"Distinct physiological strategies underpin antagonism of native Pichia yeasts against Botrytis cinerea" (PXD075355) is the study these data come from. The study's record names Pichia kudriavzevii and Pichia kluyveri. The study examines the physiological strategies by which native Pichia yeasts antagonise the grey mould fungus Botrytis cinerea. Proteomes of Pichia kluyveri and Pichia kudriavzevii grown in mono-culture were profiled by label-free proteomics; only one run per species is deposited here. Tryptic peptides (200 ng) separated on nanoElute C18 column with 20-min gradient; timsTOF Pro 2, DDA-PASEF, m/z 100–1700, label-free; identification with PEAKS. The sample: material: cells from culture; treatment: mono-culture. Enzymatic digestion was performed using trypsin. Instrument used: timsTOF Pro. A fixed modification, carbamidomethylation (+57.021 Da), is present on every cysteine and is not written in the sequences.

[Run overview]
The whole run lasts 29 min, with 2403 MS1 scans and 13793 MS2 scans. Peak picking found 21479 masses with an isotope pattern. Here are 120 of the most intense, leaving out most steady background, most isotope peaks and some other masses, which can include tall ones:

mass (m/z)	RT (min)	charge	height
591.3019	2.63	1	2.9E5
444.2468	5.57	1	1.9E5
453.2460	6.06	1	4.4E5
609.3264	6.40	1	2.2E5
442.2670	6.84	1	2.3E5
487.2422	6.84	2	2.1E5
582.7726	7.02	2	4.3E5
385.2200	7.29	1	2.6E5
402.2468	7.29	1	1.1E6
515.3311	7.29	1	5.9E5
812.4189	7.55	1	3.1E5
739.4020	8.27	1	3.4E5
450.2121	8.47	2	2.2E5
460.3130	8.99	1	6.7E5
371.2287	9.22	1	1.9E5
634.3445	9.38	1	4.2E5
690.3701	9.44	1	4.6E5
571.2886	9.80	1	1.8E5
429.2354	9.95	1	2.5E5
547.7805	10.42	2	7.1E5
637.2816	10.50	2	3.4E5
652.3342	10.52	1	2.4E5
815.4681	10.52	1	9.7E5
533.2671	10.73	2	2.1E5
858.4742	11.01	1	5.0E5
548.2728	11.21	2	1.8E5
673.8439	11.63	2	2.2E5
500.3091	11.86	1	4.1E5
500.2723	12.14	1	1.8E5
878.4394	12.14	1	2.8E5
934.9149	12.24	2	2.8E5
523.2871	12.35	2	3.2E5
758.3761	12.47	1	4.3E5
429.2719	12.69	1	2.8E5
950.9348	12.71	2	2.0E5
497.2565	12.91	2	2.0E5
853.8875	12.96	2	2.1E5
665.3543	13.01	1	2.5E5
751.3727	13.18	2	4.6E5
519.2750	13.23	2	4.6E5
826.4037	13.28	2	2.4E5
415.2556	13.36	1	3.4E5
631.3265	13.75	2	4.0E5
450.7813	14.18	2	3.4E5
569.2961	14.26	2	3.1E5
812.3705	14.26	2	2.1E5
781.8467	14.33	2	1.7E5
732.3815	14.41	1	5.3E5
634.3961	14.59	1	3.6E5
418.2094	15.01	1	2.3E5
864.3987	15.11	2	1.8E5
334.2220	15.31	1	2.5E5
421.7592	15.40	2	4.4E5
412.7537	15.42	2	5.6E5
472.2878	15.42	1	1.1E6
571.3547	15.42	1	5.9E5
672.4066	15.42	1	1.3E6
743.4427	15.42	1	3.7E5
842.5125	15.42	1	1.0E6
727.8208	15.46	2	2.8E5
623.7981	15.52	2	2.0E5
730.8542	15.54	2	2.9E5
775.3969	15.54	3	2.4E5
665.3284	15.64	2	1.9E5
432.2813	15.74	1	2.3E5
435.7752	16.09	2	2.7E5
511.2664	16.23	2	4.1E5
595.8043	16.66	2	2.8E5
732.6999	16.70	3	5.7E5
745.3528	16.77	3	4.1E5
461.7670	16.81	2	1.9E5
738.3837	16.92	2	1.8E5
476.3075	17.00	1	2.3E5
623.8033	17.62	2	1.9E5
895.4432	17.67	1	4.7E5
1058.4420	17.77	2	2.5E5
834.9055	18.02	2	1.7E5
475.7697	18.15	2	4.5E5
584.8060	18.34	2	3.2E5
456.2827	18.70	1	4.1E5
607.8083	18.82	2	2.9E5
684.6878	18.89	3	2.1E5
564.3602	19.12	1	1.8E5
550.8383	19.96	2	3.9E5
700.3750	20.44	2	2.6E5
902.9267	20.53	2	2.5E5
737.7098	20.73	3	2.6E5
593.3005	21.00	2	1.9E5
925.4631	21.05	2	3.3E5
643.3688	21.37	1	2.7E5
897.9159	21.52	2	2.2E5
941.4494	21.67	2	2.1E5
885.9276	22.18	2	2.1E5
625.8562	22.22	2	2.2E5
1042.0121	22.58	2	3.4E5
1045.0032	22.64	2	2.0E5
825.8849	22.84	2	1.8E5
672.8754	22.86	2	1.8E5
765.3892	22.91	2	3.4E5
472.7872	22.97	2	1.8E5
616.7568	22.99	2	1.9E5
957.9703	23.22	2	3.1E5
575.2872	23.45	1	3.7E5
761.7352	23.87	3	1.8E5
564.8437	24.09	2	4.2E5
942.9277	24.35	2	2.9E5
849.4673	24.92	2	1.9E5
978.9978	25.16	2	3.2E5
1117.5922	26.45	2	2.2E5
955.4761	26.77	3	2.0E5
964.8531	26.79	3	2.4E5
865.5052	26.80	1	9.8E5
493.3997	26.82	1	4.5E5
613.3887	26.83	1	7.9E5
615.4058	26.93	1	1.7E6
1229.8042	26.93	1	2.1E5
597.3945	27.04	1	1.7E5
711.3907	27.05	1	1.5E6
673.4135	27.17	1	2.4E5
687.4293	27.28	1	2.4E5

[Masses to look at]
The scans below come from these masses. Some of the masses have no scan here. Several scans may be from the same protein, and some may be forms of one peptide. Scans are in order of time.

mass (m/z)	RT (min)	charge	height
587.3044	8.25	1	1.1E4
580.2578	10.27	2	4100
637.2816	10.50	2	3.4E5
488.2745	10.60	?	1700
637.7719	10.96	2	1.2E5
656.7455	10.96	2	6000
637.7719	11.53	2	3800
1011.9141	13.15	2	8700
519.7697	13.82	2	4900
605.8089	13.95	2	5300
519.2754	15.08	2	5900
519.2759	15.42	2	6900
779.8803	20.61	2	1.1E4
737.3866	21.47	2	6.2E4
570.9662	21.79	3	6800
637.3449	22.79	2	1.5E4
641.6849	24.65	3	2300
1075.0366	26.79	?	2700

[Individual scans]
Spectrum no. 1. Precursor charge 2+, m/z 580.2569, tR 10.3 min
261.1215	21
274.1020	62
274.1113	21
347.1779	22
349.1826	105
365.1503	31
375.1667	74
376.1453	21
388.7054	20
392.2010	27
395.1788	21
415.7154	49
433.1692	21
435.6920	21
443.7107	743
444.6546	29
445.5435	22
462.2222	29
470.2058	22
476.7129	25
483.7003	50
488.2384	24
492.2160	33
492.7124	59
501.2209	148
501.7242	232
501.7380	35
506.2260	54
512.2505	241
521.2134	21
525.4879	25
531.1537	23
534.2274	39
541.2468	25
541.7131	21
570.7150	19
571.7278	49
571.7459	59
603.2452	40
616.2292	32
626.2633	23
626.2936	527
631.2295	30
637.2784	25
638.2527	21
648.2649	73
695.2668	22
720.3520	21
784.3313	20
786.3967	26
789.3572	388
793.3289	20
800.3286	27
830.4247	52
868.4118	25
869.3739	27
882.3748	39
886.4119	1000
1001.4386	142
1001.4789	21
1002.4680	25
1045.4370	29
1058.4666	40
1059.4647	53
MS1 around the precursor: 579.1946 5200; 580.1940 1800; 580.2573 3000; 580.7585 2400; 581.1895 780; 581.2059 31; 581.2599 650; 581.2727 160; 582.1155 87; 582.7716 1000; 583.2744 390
Identified fragments: 274.1020 = b3 | 349.1826 = y3 | 365.1503 = internal NYS | 375.1667 = internal PYN | 395.1788 = y6²⁺ | 443.7107 = y7²⁺ | 492.2160 = y8-H2O²⁺ | 492.7124 = y8-NH3²⁺ | 501.2209 = y8²⁺ | 506.2260 = a5 | 512.2505 = y4 | 521.2134 = y9-NH3²⁺ | 534.2274 = b5 | 571.7459 = precursor-NH3²⁺ | 626.2936 = y5 | 631.2295 = b6-NH3 | 648.2649 = b6 | 789.3572 = y6 | 793.3289 = b7-H2O | 868.4118 = y7-H2O | 869.3739 = y7-NH3 | 886.4119 = y7 | 1001.4386 = y8 | 1058.4666 = y9
Possible peptides:
- TGDPYNYSSR [99%]
Protein: Cell wall protein RHD3 (BOH78_0637, A0A099P556)

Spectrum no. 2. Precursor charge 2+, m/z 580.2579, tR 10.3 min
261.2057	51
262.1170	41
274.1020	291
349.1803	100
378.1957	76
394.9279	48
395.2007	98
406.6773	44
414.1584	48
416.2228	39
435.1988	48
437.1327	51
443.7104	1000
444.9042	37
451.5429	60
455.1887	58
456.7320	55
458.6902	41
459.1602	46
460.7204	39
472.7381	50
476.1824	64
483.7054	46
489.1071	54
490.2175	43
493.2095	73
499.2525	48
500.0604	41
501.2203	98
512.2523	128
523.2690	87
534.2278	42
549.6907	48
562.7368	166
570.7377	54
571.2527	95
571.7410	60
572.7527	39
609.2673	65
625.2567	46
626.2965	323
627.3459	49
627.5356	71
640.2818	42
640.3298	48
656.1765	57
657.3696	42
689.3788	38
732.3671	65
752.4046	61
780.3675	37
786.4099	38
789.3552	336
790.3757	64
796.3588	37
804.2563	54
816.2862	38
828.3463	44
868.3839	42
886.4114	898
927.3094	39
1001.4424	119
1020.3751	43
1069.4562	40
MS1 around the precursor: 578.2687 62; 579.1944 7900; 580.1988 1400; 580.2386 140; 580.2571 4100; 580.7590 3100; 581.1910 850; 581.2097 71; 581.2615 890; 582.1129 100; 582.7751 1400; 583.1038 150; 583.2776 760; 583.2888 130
Same precursor as scan 1 and at about the same time. The peaks in common include that scan's y3, y4, y5, y6, y7, y7²⁺, y8 and y8²⁺.
Identified fragments: 274.1020 = b3 | 349.1803 = y3 | 435.1988 = y7-NH3²⁺ | 443.7104 = y7²⁺ | 501.2203 = y8²⁺ | 512.2523 = y4 | 534.2278 = b5 | 571.2527 = precursor-H2O²⁺ | 571.7410 = precursor-NH3²⁺ | 609.2673 = y5-NH3 | 626.2965 = y5 | 789.3552 = y6 | 868.3839 = y7-H2O | 886.4114 = y7 | 1001.4424 = y8
Possible peptides:
- TGDPYNYSSR [99%]
Protein: Cell wall protein RHD3 (BOH78_0637, A0A099P556)

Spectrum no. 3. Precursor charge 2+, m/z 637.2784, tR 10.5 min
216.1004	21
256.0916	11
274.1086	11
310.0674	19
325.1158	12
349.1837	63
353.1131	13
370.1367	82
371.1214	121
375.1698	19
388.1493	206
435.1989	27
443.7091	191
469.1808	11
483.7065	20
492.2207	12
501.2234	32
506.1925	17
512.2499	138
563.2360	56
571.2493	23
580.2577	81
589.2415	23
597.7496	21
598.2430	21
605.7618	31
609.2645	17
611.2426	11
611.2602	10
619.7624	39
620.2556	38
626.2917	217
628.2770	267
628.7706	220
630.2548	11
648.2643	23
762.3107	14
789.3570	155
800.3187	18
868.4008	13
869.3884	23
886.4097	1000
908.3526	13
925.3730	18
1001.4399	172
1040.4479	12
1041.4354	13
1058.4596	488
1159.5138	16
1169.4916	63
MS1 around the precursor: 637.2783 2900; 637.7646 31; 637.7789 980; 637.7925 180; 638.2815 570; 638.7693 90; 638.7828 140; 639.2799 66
Compared with scan 2, the neutral mass is about 114.04 Da heavier. The peaks in common include that scan's y3, y4, y5, y6, y7, y7²⁺, y8 and y8²⁺. Shifted by that mass: that scan's b3 to 388.1493 (b4 here), b5 to 648.2643 (b6 here).
Identified fragments: 216.1004 = b2 | 256.0916 = b3-NH3 | 349.1837 = y3 | 370.1367 = b4-H2O | 371.1214 = b4-NH3 | 375.1698 = internal PYN | 388.1493 = b4 | 435.1989 = y7-NH3²⁺ | 443.7091 = y7²⁺ | 492.2207 = y8-H2O²⁺ | 501.2234 = y8²⁺ | 512.2499 = y4 | 571.2493 = y10-H2O²⁺ | 580.2577 = y10²⁺ | 609.2645 = y5-NH3 | 626.2917 = y5 | 628.2770 = precursor-H2O²⁺ | 628.7706 = precursor-NH3²⁺ | 630.2548 = b6-H2O | 648.2643 = b6 | 762.3107 = b7 | 789.3570 = y6 | 868.4008 = y7-H2O | 869.3884 = y7-NH3 | 886.4097 = y7 | 908.3526 = b8-NH3 | 925.3730 = b8 | 1001.4399 = y8 | 1040.4479 = y9-H2O | 1041.4354 = y9-NH3 | 1058.4596 = y9 | 1159.5138 = y10
Possible peptides:
- NTGDPYNYSSR [99%]
Protein: Cell wall protein RHD3 (BOH78_0637, A0A099P556)

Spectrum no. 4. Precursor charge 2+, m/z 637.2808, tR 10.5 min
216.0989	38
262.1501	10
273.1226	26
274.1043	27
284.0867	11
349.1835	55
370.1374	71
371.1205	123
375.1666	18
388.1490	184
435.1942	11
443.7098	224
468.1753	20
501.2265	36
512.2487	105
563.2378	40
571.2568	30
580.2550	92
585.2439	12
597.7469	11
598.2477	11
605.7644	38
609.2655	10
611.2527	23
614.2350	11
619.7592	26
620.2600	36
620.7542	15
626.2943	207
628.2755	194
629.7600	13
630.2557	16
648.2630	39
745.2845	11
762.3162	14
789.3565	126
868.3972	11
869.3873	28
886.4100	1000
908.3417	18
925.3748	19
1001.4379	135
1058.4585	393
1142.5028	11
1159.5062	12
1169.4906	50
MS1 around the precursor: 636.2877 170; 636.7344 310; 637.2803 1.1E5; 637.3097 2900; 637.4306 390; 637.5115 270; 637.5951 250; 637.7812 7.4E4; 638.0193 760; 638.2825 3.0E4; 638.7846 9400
The same precursor as scan 3 and at about the same time. The peaks in common include that scan's y6, y7, y7²⁺, y8, y8²⁺, y9, y10 and y10²⁺.
Identified fragments: 216.0989 = b2 | 262.1501 = y2 | 273.1226 = b3 | 274.1043 = internal TGD | 349.1835 = y3 | 370.1374 = b4-H2O | 371.1205 = b4-NH3 | 375.1666 = internal PYN | 388.1490 = b4 | 435.1942 = y7-NH3²⁺ | 443.7098 = y7²⁺ | 468.1753 = b5-NH3 | 501.2265 = y8²⁺ | 512.2487 = y4 | 571.2568 = y10-H2O²⁺ | 580.2550 = y10²⁺ | 609.2655 = y5-NH3 | 626.2943 = y5 | 628.2755 = precursor-H2O²⁺ | 630.2557 = b6-H2O | 648.2630 = b6 | 745.2845 = b7-NH3 | 762.3162 = b7 | 789.3565 = y6 | 868.3972 = y7-H2O | 869.3873 = y7-NH3 | 886.4100 = y7 | 908.3417 = b8-NH3 | 925.3748 = b8 | 1001.4379 = y8 | 1058.4585 = y9 | 1159.5062 = y10
Possible peptides:
- NTGDPYNYSSR [99%]
Protein: Cell wall protein RHD3 (BOH78_0637, A0A099P556)

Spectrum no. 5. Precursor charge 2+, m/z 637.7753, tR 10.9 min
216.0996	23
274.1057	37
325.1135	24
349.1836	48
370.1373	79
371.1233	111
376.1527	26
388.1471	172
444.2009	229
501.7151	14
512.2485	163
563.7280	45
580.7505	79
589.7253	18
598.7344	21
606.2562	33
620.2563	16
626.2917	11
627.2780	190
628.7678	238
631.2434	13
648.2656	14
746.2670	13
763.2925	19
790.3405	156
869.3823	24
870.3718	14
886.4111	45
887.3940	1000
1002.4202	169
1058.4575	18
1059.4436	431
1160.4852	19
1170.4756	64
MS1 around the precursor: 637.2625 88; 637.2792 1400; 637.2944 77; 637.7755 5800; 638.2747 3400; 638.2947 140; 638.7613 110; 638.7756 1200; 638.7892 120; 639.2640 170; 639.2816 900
Identified fragments: 216.0996 = b2 | 274.1057 = internal TGD | 349.1836 = y3 | 370.1373 = b4-H2O | 371.1233 = b4-NH3 | 376.1527 = internal DPY | 388.1471 = b4 | 444.2009 = y7²⁺ | 501.7151 = y8²⁺ | 512.2485 = y4 | 580.7505 = y10²⁺ | 627.2780 = y5 | 628.7678 = precursor-H2O²⁺ | 631.2434 = b6-NH3 | 648.2656 = b6 | 746.2670 = b7-NH3 | 763.2925 = b7 | 790.3405 = y6 | 869.3823 = y7-H2O | 870.3718 = y7-NH3 | 887.3940 = y7 | 1002.4202 = y8 | 1059.4436 = y9 | 1160.4852 = y10
Possible peptides:
- NTGDPYDYSSR [90%]
Protein: Cell wall protein RHD3 (BOH78_0637, A0A099P556) (or a close relative)

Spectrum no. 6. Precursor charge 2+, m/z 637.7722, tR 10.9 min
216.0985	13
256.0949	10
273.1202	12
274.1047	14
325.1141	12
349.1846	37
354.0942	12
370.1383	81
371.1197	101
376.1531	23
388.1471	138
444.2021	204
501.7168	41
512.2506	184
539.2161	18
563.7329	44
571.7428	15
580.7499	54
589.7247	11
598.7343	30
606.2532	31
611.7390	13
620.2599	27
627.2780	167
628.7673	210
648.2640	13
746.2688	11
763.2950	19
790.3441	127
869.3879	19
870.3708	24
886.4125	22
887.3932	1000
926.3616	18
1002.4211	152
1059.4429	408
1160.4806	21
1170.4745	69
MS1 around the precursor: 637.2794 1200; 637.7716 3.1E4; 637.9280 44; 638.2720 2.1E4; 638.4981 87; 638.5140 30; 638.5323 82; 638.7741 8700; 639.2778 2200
The same precursor as scan 5 and at about the same time. Shared peaks include that scan's y6, y7, y7²⁺, y8, y8²⁺, y9, y10 and y10²⁺.
Identified fragments: 216.0985 = b2 | 256.0949 = b3-NH3 | 273.1202 = b3 | 274.1047 = internal TGD | 349.1846 = y3 | 370.1383 = b4-H2O | 371.1197 = b4-NH3 | 376.1531 = internal DPY | 388.1471 = b4 | 444.2021 = y7²⁺ | 501.7168 = y8²⁺ | 512.2506 = y4 | 539.2161 = internal PYDY | 571.7428 = y10-H2O²⁺ | 580.7499 = y10²⁺ | 627.2780 = y5 | 628.7673 = precursor-H2O²⁺ | 648.2640 = b6 | 746.2688 = b7-NH3 | 763.2950 = b7 | 790.3441 = y6 | 869.3879 = y7-H2O | 870.3708 = y7-NH3 | 887.3932 = y7 | 926.3616 = b8 | 1002.4211 = y8 | 1059.4429 = y9 | 1160.4806 = y10
Possible peptides:
- NTGDPYDYSSR [99%]
Protein: Cell wall protein RHD3 (BOH78_0637, A0A099P556) (or a close relative)

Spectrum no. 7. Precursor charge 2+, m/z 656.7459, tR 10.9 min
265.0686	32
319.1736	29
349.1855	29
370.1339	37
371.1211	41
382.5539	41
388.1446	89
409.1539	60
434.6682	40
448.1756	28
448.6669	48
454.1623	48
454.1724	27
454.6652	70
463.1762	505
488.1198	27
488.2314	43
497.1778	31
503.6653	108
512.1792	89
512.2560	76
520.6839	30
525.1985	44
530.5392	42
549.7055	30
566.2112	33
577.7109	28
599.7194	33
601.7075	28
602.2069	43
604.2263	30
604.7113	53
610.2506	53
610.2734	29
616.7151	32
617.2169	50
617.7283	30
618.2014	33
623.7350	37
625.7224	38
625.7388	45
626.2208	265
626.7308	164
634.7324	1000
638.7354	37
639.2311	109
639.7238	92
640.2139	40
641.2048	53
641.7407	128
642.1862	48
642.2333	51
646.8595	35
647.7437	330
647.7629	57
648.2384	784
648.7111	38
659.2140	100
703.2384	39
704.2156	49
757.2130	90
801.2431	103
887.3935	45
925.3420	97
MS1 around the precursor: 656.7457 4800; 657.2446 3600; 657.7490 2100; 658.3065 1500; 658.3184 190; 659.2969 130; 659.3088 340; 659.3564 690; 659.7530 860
Relative to scan 5, the neutral mass is about 37.94 Da heavier. The peaks in common include scan 5's b4, y3 and y4. Moved by the same mass, divided by the ion's charge: scan 5's b7 to 801.2431, y7 to 925.3420, y7²⁺ to 463.1762, y8²⁺ to 520.6839, y10²⁺ to 599.7194.
Identified fragments: 349.1855 = y3 | 370.1339 = b4-H2O | 371.1211 = b4-NH3 | 388.1446 = b4 | 454.1724 = y7-H2O²⁺ | 454.6652 = y7-NH3²⁺ | 463.1762 = y7²⁺ | 512.1792 = y8-NH3²⁺ | 512.2560 = y4 | 520.6839 = y8²⁺ | 599.7194 = y10²⁺ | 647.7437 = precursor-H2O²⁺ | 648.2384 = precursor-NH3²⁺ | 801.2431 = b7 | 925.3420 = y7
Possible peptides:
- NTGDPYDYSSR, carrying a potassium ion in place of a proton (+37.956 Da) at an undetermined site [90%]
Protein: Cell wall protein RHD3 (BOH78_0637, A0A099P556) (or a close relative)

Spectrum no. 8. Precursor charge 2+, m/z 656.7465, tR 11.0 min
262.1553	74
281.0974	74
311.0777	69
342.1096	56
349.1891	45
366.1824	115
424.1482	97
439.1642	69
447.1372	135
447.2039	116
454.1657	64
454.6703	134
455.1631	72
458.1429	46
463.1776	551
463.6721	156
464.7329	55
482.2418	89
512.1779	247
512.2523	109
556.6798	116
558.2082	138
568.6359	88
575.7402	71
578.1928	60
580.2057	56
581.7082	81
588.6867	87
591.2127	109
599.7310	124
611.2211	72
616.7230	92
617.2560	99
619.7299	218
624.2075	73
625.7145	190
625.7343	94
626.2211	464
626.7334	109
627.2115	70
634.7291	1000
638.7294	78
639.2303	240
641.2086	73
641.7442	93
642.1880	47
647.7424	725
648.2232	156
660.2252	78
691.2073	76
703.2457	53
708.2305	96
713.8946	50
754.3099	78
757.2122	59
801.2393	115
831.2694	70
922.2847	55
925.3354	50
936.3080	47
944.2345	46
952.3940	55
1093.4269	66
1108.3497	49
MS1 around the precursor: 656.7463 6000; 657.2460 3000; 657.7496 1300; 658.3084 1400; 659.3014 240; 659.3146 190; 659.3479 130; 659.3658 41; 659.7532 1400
The same precursor as scan 7 and at about the same time. Recurring here: scan 7's b7, y3, y4, y7, y7²⁺ and y10²⁺.
Identified fragments: 262.1553 = y2 | 349.1891 = y3 | 454.1657 = y7-H2O²⁺ | 454.6703 = y7-NH3²⁺ | 463.1776 = y7²⁺ | 512.1779 = y8-NH3²⁺ | 512.2523 = y4 | 591.2127 = y10-NH3²⁺ | 599.7310 = y10²⁺ | 647.7424 = precursor-H2O²⁺ | 648.2232 = precursor-NH3²⁺ | 801.2393 = b7 | 925.3354 = y7
Possible peptides:
- NTGDPYDYSSR + a potassium ion in place of a proton (+37.956 Da) (site open) [90%]
Protein: Cell wall protein RHD3 (BOH78_0637, A0A099P556) (or a close relative)

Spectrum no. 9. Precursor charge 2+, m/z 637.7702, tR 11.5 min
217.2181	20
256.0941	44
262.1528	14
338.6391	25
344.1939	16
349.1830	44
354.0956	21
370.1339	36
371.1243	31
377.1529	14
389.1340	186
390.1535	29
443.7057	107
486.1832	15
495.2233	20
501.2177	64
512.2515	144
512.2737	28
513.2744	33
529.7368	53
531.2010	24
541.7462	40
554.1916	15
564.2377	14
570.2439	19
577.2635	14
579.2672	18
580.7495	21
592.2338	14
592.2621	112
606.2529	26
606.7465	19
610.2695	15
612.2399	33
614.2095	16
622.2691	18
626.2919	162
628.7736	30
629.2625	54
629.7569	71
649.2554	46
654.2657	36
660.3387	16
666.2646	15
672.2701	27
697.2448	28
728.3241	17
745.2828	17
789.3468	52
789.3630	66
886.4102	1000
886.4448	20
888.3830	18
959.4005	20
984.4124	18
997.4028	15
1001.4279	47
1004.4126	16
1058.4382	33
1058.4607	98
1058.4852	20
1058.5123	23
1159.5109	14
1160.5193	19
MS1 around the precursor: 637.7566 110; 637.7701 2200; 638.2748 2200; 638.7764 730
Against scan 4, this peptide measures about 0.98 Da heavier. Shared peaks include scan 4's y5, y6, y7, y7²⁺, y8, y8²⁺, y9 and y10. Moved by the same mass: scan 4's b4 to 389.1340, b6 to 649.2554.
Identified fragments: 256.0941 = b3-H2O | 262.1528 = y2 | 349.1830 = y3 | 371.1243 = b4-H2O | 389.1340 = b4 | 443.7057 = y7²⁺ | 486.1832 = b5 | 495.2233 = y4-NH3 | 501.2177 = y8²⁺ | 512.2515 = y4 | 529.7368 = y9²⁺ | 626.2919 = y5 | 628.7736 = precursor-H2O²⁺ | 629.2625 = precursor-NH3²⁺ | 649.2554 = b6 | 745.2828 = b7-H2O | 789.3468 = y6 | 886.4102 = y7 | 984.4124 = y8-NH3 | 1001.4279 = y8 | 1058.4607 = y9 | 1159.5109 = y10 | 1160.5193 = y10 M+1
Possible peptides:
- N[Deamidated]TGDPYNYSSR [99%]
Protein: Cell wall protein RHD3 (BOH78_0637, A0A099P556)

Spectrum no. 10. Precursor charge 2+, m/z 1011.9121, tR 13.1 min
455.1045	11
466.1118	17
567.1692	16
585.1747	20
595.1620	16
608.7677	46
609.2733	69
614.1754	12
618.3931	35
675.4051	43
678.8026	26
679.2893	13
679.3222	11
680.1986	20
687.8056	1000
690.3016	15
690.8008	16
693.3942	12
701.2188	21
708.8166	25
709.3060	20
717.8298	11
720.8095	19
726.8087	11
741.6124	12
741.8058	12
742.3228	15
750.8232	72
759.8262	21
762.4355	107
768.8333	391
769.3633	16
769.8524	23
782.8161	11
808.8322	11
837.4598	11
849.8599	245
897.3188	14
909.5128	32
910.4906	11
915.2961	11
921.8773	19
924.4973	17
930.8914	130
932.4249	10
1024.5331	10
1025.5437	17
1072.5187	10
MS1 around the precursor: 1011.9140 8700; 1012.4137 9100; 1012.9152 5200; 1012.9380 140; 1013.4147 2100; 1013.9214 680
Identified fragments: -
Possible peptides: no confident match

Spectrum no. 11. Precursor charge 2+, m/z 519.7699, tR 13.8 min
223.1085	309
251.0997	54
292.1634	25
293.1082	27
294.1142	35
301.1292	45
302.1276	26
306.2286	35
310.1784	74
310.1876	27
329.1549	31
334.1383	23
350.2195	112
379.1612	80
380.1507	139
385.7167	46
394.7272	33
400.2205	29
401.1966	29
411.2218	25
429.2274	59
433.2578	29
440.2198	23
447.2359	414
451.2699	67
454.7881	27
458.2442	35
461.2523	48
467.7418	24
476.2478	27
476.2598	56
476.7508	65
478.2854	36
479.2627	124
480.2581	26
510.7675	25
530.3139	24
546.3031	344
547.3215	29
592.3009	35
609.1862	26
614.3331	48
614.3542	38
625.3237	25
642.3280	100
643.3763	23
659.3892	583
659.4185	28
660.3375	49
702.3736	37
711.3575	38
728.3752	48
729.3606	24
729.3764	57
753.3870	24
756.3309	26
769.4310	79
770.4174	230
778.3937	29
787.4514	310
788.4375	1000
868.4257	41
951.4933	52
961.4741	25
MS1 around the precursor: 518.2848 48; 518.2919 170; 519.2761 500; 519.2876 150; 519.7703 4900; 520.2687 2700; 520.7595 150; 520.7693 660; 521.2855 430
Identified fragments: 223.1085 = a2 | 251.0997 = b2 | 301.1292 = internal HY | 310.1784 = y2 | 350.2195 = internal LVH | 380.1507 = b3 | 429.2274 = y3-H2O | 447.2359 = y3 | 467.7418 = y7-NH3²⁺ | 476.2478 = y7²⁺ | 479.2627 = internal Q[Deamidated]LVH | 510.7675 = precursor-H2O²⁺ | 546.3031 = y4 | 592.3009 = b5 | 659.3892 = y5 | 711.3575 = b6-H2O | 729.3606 = b6 | 788.4375 = y6 | 951.4933 = y7
Possible peptides:
- SYQ[Deamidated]LVHYK [98%]
Protein: Cell wall protein RHD3 (BOH78_0637, A0A099P556)

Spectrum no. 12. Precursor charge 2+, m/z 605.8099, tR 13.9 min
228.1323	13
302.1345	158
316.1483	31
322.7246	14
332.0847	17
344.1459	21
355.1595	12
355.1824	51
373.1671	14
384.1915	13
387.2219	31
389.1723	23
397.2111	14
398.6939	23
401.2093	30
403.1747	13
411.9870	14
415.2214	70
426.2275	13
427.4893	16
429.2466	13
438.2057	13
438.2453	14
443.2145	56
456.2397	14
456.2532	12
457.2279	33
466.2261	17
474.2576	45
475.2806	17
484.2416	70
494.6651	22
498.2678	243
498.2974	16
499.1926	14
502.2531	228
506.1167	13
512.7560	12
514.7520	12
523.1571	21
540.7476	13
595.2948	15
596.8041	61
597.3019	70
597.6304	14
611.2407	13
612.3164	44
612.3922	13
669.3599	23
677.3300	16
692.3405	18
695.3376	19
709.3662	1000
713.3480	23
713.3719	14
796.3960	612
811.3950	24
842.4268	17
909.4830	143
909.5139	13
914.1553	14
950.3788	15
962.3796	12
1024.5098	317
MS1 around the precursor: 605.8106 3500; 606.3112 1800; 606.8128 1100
Identified fragments: 302.1345 = b3 | 316.1483 = internal DLS | 355.1824 = y6²⁺ | 384.1915 = y3-NH3 | 387.2219 = a4 | 397.2111 = b4-H2O | 398.6939 = y7²⁺ | 401.2093 = y3 | 415.2214 = b4 | 474.2576 = a5 | 484.2416 = b5-H2O | 498.2678 = y4 | 502.2531 = b5 | 512.7560 = y9²⁺ | 595.2948 = y5-NH3 | 596.8041 = precursor-H2O²⁺ | 597.3019 = precursor-NH3²⁺ | 612.3164 = y5 | 692.3405 = y6-NH3 | 695.3376 = b7-H2O | 709.3662 = y6 | 713.3480 = b7 | 796.3960 = y7 | 909.4830 = y8 | 1024.5098 = y9
Possible peptides:
- SVDLSPNPPER [99%]
Protein: Phosphatidylglycerol/phosphatidylinositol transfer protein (BOH78_3536, A0A1V2LK68)

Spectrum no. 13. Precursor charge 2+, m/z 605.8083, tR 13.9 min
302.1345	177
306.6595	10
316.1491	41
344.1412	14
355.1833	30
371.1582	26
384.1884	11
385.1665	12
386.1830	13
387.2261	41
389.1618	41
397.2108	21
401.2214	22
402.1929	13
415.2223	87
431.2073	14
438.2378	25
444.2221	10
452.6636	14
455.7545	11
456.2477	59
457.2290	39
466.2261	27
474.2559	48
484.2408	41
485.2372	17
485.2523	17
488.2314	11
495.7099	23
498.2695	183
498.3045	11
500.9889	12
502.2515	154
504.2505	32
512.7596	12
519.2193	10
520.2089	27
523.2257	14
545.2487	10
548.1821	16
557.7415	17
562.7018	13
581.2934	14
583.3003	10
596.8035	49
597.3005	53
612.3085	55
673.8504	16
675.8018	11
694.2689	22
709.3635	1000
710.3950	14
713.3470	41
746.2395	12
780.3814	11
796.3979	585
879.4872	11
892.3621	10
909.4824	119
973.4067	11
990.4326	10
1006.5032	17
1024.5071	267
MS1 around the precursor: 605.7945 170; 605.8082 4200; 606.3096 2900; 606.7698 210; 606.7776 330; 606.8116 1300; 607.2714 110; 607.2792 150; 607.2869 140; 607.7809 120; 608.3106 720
Same precursor as scan 12 and at about the same time. Shared peaks include scan 12's y4, y5, y6, y6²⁺, y7, y8, y9 and y9²⁺.
Identified fragments: 302.1345 = b3 | 306.6595 = y5²⁺ | 316.1491 = internal DLS | 355.1833 = y6²⁺ | 384.1884 = y3-NH3 | 387.2261 = a4 | 397.2108 = b4-H2O | 401.2214 = y3 | 415.2223 = b4 | 474.2559 = a5 | 484.2408 = b5-H2O | 498.2695 = y4 | 502.2515 = b5 | 504.2505 = y9-NH3²⁺ | 512.7596 = y9²⁺ | 581.2934 = b6-H2O | 596.8035 = precursor-H2O²⁺ | 597.3005 = precursor-NH3²⁺ | 612.3085 = y5 | 709.3635 = y6 | 713.3470 = b7 | 796.3979 = y7 | 909.4824 = y8 | 1006.5032 = y9-H2O | 1024.5071 = y9
Possible peptides:
- SVDLSPNPPER [99%]
Protein: Phosphatidylglycerol/phosphatidylinositol transfer protein (BOH78_3536, A0A1V2LK68)

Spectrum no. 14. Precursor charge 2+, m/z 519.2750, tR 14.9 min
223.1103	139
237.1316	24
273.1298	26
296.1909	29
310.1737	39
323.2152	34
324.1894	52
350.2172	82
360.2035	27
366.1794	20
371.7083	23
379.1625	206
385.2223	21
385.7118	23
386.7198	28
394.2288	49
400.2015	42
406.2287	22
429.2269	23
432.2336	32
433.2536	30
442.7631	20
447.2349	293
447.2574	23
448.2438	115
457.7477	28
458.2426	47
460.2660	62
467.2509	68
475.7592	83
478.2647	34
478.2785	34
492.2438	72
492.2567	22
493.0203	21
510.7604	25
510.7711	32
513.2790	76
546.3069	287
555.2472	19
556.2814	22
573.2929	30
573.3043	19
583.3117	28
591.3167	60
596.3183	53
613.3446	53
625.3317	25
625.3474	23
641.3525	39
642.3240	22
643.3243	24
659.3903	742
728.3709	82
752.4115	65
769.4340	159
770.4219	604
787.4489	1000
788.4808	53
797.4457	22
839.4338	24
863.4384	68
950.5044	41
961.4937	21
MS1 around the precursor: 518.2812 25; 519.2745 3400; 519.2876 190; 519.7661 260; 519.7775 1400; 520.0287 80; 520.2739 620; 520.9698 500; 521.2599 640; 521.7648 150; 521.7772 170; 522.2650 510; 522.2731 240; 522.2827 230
Against scan 11, this peptide measures about 0.99 Da lighter. Recurring here: scan 11's y2, y3, y4 and y5. Shifted by that mass: that scan's b3 to 379.1625, b5 to 591.3167, b6 to 728.3709, y6 to 787.4489, y7 to 950.5044.
Identified fragments: 223.1103 = a2 | 310.1737 = y2 | 350.2172 = internal LVH | 379.1625 = b3 | 385.7118 = y6-NH3²⁺ | 394.2288 = y6²⁺ | 400.2015 = internal VHY | 429.2269 = y3-H2O | 447.2349 = y3 | 467.2509 = y7-NH3²⁺ | 475.7592 = y7²⁺ | 478.2785 = internal QLVH | 492.2438 = b4 | 510.7604 = precursor-NH3²⁺ | 546.3069 = y4 | 573.3043 = b5-H2O | 591.3167 = b5 | 659.3903 = y5 | 728.3709 = b6 | 770.4219 = y6-NH3 | 787.4489 = y6 | 950.5044 = y7
Possible peptides:
- SYQLVHYK [99%]
Protein: Cell wall protein RHD3 (BOH78_0637, A0A099P556)

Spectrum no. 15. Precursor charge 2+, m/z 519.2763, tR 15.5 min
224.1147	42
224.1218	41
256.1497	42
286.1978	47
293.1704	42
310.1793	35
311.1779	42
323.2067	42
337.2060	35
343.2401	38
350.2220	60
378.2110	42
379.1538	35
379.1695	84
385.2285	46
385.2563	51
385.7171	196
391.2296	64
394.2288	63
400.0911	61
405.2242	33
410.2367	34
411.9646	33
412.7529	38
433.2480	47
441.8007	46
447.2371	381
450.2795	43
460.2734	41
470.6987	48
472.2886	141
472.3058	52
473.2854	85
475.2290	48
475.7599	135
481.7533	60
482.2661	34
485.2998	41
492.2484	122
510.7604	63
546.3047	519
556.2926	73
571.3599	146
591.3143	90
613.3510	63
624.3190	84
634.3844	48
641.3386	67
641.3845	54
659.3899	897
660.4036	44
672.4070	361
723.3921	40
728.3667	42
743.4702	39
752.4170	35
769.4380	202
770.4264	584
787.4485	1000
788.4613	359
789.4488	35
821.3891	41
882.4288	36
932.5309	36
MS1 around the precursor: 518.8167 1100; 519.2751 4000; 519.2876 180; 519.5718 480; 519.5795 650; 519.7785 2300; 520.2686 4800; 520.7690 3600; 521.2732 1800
Same precursor as scan 14. Recurring here: that scan's b6, y2, y3, y4, y5, y6, y6²⁺ and y7²⁺.
Identified fragments: 310.1793 = y2 | 350.2220 = internal LVH | 385.7171 = y6-NH3²⁺ | 394.2288 = y6²⁺ | 447.2371 = y3 | 475.7599 = y7²⁺ | 492.2484 = b4 | 510.7604 = precursor-NH3²⁺ | 546.3047 = y4 | 591.3143 = b5 | 659.3899 = y5 | 728.3667 = b6 | 770.4264 = y6-NH3 | 787.4485 = y6
Possible peptides:
- SYQLVHYK [99%]
Protein: Cell wall protein RHD3 (BOH78_0637, A0A099P556)

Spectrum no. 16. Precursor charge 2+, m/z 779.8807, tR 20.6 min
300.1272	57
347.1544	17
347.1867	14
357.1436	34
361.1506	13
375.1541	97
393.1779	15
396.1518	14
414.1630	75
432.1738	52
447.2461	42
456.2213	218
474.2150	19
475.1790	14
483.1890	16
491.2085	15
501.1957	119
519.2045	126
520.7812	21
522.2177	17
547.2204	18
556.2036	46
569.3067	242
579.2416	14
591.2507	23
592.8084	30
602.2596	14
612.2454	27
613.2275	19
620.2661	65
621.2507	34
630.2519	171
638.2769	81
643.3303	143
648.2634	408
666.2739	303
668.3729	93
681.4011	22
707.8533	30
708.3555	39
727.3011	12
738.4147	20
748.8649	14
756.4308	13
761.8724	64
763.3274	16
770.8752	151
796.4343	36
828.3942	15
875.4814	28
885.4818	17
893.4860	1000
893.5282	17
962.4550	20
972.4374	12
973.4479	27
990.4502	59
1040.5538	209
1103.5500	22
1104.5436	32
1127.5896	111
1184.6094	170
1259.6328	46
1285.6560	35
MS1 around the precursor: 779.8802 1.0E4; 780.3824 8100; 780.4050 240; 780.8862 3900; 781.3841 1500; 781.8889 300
Identified fragments: 300.1272 = y3 | 347.1544 = a4 | 357.1436 = b4-H2O | 375.1541 = b4 | 393.1779 = internal TGSF | 414.1630 = b5-H2O | 432.1738 = b5 | 447.2461 = y9²⁺ | 456.2213 = y5 | 491.2085 = a6 | 501.1957 = b6-H2O | 519.2045 = b6 | 520.7812 = y10²⁺ | 569.3067 = y6 | 592.8084 = y12²⁺ | 638.2769 = a7 | 643.3303 = y13²⁺ | 648.2634 = b7-H2O | 666.2739 = b7 | 668.3729 = y7 | 707.8533 = y14²⁺ | 708.3555 = y14²⁺ M+1 | 763.3274 = b8 | 770.8752 = precursor-H2O²⁺ | 796.4343 = y8 | 875.4814 = y9-H2O | 893.4860 = y9 | 962.4550 = a10 | 972.4374 = b10-H2O | 990.4502 = b10 | 1040.5538 = y10 | 1127.5896 = y11 | 1184.6094 = y12 | 1259.6328 = b13 | 1285.6560 = y13
Possible peptides:
- GSETGSFPQVLGVSGH [99%]
Protein: Cell wall protein RHD3 (BOH78_0637, A0A099P556)

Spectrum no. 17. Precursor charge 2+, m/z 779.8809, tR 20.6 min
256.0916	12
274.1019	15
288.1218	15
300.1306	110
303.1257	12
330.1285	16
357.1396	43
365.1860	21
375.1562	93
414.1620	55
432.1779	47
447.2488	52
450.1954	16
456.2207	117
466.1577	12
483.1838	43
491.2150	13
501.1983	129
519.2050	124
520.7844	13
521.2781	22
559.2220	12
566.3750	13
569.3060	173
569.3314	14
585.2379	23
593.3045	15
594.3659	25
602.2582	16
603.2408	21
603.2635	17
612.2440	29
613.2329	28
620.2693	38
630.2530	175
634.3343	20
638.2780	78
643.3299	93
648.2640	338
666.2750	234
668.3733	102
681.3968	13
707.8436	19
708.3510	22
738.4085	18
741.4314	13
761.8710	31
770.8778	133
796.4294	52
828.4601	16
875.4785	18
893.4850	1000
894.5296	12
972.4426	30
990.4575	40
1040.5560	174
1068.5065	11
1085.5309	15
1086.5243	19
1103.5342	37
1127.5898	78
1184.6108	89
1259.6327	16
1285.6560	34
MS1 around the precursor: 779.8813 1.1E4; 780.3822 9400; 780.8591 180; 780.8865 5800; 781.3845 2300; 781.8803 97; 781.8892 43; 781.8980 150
The same precursor as scan 16 and at about the same time. Recurring here: scan 16's y9²⁺, y10, y10²⁺, y11, y12, y13, y13²⁺ and y14²⁺.
Identified fragments: 256.0916 = b3-H2O | 274.1019 = b3 | 288.1218 = internal ETG | 300.1306 = y3 | 357.1396 = b4-H2O | 375.1562 = b4 | 414.1620 = b5-H2O | 432.1779 = b5 | 447.2488 = y9²⁺ | 456.2207 = y5 | 501.1983 = b6-H2O | 519.2050 = b6 | 520.7844 = y10²⁺ | 569.3060 = y6 | 594.3659 = internal PQVLGV | 634.3343 = y13-H2O²⁺ | 638.2780 = a7 | 643.3299 = y13²⁺ | 648.2640 = b7-H2O | 666.2750 = b7 | 668.3733 = y7 | 707.8436 = y14²⁺ | 708.3510 = y14²⁺ M+1 | 770.8778 = precursor-H2O²⁺ | 796.4294 = y8 | 875.4785 = y9-H2O | 893.4850 = y9 | 972.4426 = b10-H2O | 990.4575 = b10 | 1040.5560 = y10 | 1085.5309 = b11-H2O | 1086.5243 = b11-NH3 | 1103.5342 = b11 | 1127.5898 = y11 | 1184.6108 = y12 | 1259.6327 = b13 | 1285.6560 = y13
Possible peptides:
- GSETGSFPQVLGVSGH [99%]
Protein: Cell wall protein RHD3 (BOH78_0637, A0A099P556)

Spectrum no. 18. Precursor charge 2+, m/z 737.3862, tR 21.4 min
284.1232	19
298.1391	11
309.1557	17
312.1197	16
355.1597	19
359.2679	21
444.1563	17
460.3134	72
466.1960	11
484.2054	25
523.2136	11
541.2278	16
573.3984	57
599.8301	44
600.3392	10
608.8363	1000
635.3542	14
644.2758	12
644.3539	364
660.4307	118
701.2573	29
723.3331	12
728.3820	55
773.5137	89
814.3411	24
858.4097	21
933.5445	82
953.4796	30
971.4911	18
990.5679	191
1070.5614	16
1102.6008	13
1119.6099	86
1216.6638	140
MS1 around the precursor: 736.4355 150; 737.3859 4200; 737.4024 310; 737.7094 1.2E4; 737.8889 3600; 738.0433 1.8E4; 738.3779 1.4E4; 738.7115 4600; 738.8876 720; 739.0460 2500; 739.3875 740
Identified fragments: 284.1232 = internal DAP | 298.1391 = internal APE | 355.1597 = b4 | 359.2679 = y3 | 444.1563 = internal PEGC | 460.3134 = y4 | 466.1960 = b5-H2O | 484.2054 = b5 | 523.2136 = b6-H2O | 541.2278 = b6 | 573.3984 = y5 | 599.8301 = y11-H2O²⁺ | 608.8363 = y11²⁺ | 635.3542 = y12-H2O²⁺ | 644.2758 = internal PEGCLS | 644.3539 = y12²⁺ | 660.4307 = y6 | 701.2573 = b7 | 728.3820 = precursor-H2O²⁺ | 773.5137 = y7 | 814.3411 = b8 | 933.5445 = y8 | 990.5679 = y9 | 1119.6099 = y10 | 1216.6638 = y11
Possible peptides:
- ADAPEGCLSLTLVK [99%]
Protein: Cell wall protein RHD3 (BOH78_0637, A0A099P556)

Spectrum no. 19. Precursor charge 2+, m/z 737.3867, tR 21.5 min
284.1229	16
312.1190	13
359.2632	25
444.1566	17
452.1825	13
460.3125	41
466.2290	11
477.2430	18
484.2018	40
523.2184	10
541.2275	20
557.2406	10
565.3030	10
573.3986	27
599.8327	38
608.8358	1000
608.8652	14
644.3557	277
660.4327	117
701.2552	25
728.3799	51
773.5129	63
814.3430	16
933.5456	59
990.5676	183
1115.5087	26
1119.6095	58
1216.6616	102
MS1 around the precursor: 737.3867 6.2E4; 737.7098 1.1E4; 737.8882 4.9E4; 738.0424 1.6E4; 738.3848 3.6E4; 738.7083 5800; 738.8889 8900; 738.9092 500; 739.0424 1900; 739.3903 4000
The same precursor as scan 18 and at about the same time. Shared peaks include scan 18's y6, y7, y8, y9, y10, y11, y11²⁺ and y12²⁺.
Identified fragments: 284.1229 = internal DAP | 359.2632 = y3 | 444.1566 = internal PEGC | 460.3125 = y4 | 484.2018 = b5 | 523.2184 = b6-H2O | 541.2275 = b6 | 557.2406 = internal PEGCL | 573.3986 = y5 | 599.8327 = y11-H2O²⁺ | 608.8358 = y11²⁺ | 644.3557 = y12²⁺ | 660.4327 = y6 | 701.2552 = b7 | 728.3799 = precursor-H2O²⁺ | 773.5129 = y7 | 814.3430 = b8 | 933.5456 = y8 | 990.5676 = y9 | 1115.5087 = b11 | 1119.6095 = y10 | 1216.6616 = y11
Possible peptides:
- ADAPEGCLSLTLVK [99%]
Protein: Cell wall protein RHD3 (BOH78_0637, A0A099P556)

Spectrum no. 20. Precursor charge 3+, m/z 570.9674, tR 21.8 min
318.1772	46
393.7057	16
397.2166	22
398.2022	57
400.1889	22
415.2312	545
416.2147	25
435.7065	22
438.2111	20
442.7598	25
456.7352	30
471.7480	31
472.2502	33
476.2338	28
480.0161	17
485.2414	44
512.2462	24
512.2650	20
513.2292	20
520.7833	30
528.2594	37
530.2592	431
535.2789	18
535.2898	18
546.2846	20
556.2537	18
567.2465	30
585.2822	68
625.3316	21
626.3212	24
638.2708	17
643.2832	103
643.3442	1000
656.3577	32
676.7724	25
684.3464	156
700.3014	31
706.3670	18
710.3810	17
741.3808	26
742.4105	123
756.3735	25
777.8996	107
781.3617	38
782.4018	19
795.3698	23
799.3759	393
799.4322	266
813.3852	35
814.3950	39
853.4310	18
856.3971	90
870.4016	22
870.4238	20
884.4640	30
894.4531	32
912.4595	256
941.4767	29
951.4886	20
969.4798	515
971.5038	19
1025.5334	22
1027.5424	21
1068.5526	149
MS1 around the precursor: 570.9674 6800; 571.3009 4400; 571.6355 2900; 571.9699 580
Identified fragments: 318.1772 = y3 | 398.2022 = y4-NH3 | 400.1889 = b8²⁺ | 415.2312 = y4 | 438.2111 = b5 | 456.7352 = b9²⁺ | 476.2338 = b10-H2O²⁺ | 485.2414 = b10²⁺ | 512.2462 = y5-H2O | 513.2292 = y5-NH3 | 530.2592 = y5 | 585.2822 = b6 | 625.3316 = y6-H2O | 626.3212 = y6-NH3 | 643.3442 = y6 | 656.3577 = a7 | 684.3464 = b7 | 742.4105 = y7 | 777.8996 = y15²⁺ | 781.3617 = b8-H2O | 782.4018 = y8-NH3 | 799.3759 = b8 | 799.4322 = y8 | 884.4640 = a9 | 894.4531 = b9-H2O | 912.4595 = b9 | 969.4798 = b10 | 1027.5424 = y10 | 1068.5526 = b11
Possible peptides:
- GVSGHFVDLGVLDPNGK [99%]
Protein: Cell wall protein RHD3 (BOH78_0637, A0A099P556)

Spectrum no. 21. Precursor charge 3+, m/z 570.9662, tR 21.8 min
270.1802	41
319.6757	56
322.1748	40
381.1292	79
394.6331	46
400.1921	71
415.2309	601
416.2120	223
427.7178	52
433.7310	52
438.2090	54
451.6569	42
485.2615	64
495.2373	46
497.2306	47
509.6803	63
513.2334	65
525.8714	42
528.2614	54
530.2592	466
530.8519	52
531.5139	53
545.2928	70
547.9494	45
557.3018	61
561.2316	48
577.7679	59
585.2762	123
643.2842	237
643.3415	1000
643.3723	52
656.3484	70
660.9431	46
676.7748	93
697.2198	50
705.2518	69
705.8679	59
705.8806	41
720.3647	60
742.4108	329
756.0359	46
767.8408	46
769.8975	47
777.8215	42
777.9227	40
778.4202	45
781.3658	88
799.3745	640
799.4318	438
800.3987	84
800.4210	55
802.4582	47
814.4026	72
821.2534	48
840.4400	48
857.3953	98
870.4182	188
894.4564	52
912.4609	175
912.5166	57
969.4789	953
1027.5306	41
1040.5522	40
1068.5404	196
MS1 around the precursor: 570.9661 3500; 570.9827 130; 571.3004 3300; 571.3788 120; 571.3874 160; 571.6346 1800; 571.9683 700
Same precursor as scan 20 and at about the same time. Shared peaks include scan 20's b10, b11, y4, y5, y6, y7, y8 and y10.
Identified fragments: 270.1802 = internal LGV | 322.1748 = y6²⁺ | 400.1921 = b8²⁺ | 415.2309 = y4 | 438.2090 = b5 | 513.2334 = y5-NH3 | 530.2592 = y5 | 585.2762 = b6 | 643.3415 = y6 | 705.8679 = y13²⁺ | 742.4108 = y7 | 781.3658 = b8-H2O | 799.3745 = b8 | 799.4318 = y8 | 894.4564 = b9-H2O | 912.4609 = b9 | 912.5166 = y9 | 969.4789 = b10 | 1027.5306 = y10 | 1040.5522 = a11 | 1068.5404 = b11
Possible peptides:
- GVSGHFVDLGVLDPNGK [99%]
Protein: Cell wall protein RHD3 (BOH78_0637, A0A099P556)

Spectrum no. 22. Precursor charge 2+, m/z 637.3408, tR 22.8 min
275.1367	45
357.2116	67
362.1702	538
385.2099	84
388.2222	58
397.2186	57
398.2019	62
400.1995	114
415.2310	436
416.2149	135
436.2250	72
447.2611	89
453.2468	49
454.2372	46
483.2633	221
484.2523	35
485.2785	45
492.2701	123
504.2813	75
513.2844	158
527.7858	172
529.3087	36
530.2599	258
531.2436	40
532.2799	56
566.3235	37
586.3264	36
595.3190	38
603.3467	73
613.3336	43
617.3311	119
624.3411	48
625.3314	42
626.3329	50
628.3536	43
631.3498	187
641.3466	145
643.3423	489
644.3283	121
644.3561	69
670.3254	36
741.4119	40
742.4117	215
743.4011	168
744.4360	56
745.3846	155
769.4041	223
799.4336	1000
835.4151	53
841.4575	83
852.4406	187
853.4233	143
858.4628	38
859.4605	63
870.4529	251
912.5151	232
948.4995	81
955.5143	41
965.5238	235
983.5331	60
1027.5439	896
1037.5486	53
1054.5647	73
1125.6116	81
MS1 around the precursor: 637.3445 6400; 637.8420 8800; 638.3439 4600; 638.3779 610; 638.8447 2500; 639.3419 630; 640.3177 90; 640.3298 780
Relative to scan 21, the neutral mass is about 437.21 Da lighter. The peaks in common include that scan's y4, y5, y6, y7, y8, y9 and y10. Moved by the same mass: scan 21's b8 to 362.1702 (b3 here), b10 to 532.2799 (b5 here).
Identified fragments: 362.1702 = b3 | 385.2099 = internal VDLG | 397.2186 = y4-H2O | 398.2019 = y4-NH3 | 415.2310 = y4 | 504.2813 = a5 | 530.2599 = y5 | 532.2799 = b5 | 613.3336 = b6-H2O | 625.3314 = y6-H2O | 631.3498 = b6 | 643.3423 = y6 | 742.4117 = y7 | 744.4360 = b7 | 799.4336 = y8 | 841.4575 = b8-H2O | 859.4605 = b8 | 912.5151 = y9 | 1027.5439 = y10
Possible peptides:
- FVDLGVLDPNGK [90%]
Protein: Cell wall protein RHD3 (BOH78_0637, A0A099P556)

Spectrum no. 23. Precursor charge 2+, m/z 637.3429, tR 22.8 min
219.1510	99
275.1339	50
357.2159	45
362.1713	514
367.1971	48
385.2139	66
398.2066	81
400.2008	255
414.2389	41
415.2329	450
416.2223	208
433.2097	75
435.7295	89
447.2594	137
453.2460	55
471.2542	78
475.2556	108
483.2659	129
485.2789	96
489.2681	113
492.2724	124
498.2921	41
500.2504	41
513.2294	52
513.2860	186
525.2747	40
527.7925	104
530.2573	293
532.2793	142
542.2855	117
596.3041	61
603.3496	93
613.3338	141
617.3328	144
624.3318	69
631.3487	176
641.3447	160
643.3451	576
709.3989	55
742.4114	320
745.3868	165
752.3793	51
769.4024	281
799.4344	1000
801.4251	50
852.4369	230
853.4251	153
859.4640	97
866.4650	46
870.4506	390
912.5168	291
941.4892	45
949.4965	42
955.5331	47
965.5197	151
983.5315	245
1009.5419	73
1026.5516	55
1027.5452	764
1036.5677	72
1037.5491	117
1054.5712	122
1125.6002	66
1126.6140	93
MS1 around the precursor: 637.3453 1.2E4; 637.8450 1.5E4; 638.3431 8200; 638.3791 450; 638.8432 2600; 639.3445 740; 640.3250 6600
Same precursor as scan 22 and at about the same time. The peaks in common include scan 22's b8, y4, y5, y6, y7, y8, y9 and y10.
Identified fragments: 219.1510 = a2 | 362.1713 = b3 | 398.2066 = y4-NH3 | 415.2329 = y4 | 447.2594 = a4 | 475.2556 = b4 | 513.2294 = y5-NH3 | 530.2573 = y5 | 532.2793 = b5 | 603.3496 = a6 | 613.3338 = b6-H2O | 631.3487 = b6 | 643.3451 = y6 | 742.4114 = y7 | 799.4344 = y8 | 859.4640 = b8 | 912.5168 = y9 | 1009.5419 = y10-H2O | 1027.5452 = y10 | 1126.6140 = y11
Possible peptides:
- FVDLGVLDPNGK [99%]
Protein: Cell wall protein RHD3 (BOH78_0637, A0A099P556)

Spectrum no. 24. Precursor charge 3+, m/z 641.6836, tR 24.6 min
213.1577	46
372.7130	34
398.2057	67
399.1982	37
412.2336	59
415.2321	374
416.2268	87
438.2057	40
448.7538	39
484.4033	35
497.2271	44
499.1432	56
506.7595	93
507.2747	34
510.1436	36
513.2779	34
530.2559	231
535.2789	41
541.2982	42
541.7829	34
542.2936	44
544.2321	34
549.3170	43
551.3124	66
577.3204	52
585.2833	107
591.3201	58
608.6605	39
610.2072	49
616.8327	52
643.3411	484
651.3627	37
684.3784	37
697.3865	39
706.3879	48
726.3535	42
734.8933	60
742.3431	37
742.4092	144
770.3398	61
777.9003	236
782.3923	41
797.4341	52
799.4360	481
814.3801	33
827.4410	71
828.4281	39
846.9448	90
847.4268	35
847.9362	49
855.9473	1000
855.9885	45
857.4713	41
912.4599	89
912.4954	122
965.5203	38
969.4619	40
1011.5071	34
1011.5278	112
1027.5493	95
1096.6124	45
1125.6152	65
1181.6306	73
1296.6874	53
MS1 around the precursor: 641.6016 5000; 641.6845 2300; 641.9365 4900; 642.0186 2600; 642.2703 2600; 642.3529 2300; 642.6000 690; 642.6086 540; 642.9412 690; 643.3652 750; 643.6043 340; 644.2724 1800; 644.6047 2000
Against scan 20, the neutral mass is about 212.15 Da heavier. The peaks in common include scan 20's y4, y5, y6, y7, y8, y10 and y15²⁺. Moved by the same mass, divided by the ion's charge: that scan's b6 to 797.4341 (b8 here), b8 to 1011.5278 (b10 here), b10 to 1181.6306 (b12 here), b10²⁺ to 591.3201 (b12²⁺ here).
Identified fragments: 213.1577 = b2 | 398.2057 = y4-NH3 | 415.2321 = y4 | 448.7538 = b9²⁺ | 530.2559 = y5 | 591.3201 = b12²⁺ | 608.6605 = y18³⁺ | 643.3411 = y6 | 697.3865 = b14²⁺ | 742.4092 = y7 | 777.9003 = y15²⁺ | 782.3923 = y8-NH3 | 797.4341 = b8 | 799.4360 = y8 | 827.4410 = y16²⁺ | 846.9448 = y17-H2O²⁺ | 847.4268 = y17-NH3²⁺ | 847.9362 = y17-NH3²⁺ M+1 | 855.9473 = y17²⁺ | 912.4954 = y18²⁺ | 1011.5278 = b10 | 1027.5493 = y10 | 1181.6306 = b12
Possible peptides:
- VLGVSGHFVDLGVLDPNGK [99%]
Protein: Cell wall protein RHD3 (BOH78_0637, A0A099P556)

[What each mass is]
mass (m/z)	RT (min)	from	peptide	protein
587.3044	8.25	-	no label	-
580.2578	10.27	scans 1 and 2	TGDPYNYSSR	Cell wall protein RHD3 (A0A099P556)
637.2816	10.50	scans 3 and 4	NTGDPYNYSSR	Cell wall protein RHD3 (A0A099P556)
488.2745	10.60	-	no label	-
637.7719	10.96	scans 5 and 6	NTGDPYDYSSR	Cell wall protein RHD3 (A0A099P556) (or a close relative)
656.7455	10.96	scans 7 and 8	NTGDPYDYSSR and a potassium ion in place of a proton (+37.956 Da), position not fixed by the fragments	Cell wall protein RHD3 (A0A099P556) (or a close relative)
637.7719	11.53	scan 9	N[Deamidated]TGDPYNYSSR	Cell wall protein RHD3 (A0A099P556)
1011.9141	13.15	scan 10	no label	-
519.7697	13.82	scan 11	SYQ[Deamidated]LVHYK	Cell wall protein RHD3 (A0A099P556)
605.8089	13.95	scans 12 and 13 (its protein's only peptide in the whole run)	SVDLSPNPPER	Phosphatidylglycerol/phosphatidylinositol transfer protein (A0A1V2LK68) (rests on one peptide)
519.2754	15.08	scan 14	SYQLVHYK	Cell wall protein RHD3 (A0A099P556)
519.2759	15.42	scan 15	SYQLVHYK	Cell wall protein RHD3 (A0A099P556)
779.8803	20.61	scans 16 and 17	GSETGSFPQVLGVSGH	Cell wall protein RHD3 (A0A099P556)
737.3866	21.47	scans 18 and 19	ADAPEGCLSLTLVK	Cell wall protein RHD3 (A0A099P556)
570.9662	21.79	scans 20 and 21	GVSGHFVDLGVLDPNGK	Cell wall protein RHD3 (A0A099P556)
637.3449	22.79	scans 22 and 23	FVDLGVLDPNGK	Cell wall protein RHD3 (A0A099P556)
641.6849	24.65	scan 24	VLGVSGHFVDLGVLDPNGK	Cell wall protein RHD3 (A0A099P556)
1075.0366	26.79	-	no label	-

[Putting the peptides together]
- Scans 1, 2, 3, 4, 5, 6, 7, 8, 9, 11, 14, 15, 16, 17, 18, 19, 20, 21, 22, 23 and 24: 9 peptides of Cell wall protein RHD3 (BOH78_0637, A0A099P556). These scans cover residues 71-98 and 120-152 of its 210 residues. 1 of the peptides could also come from a close relative.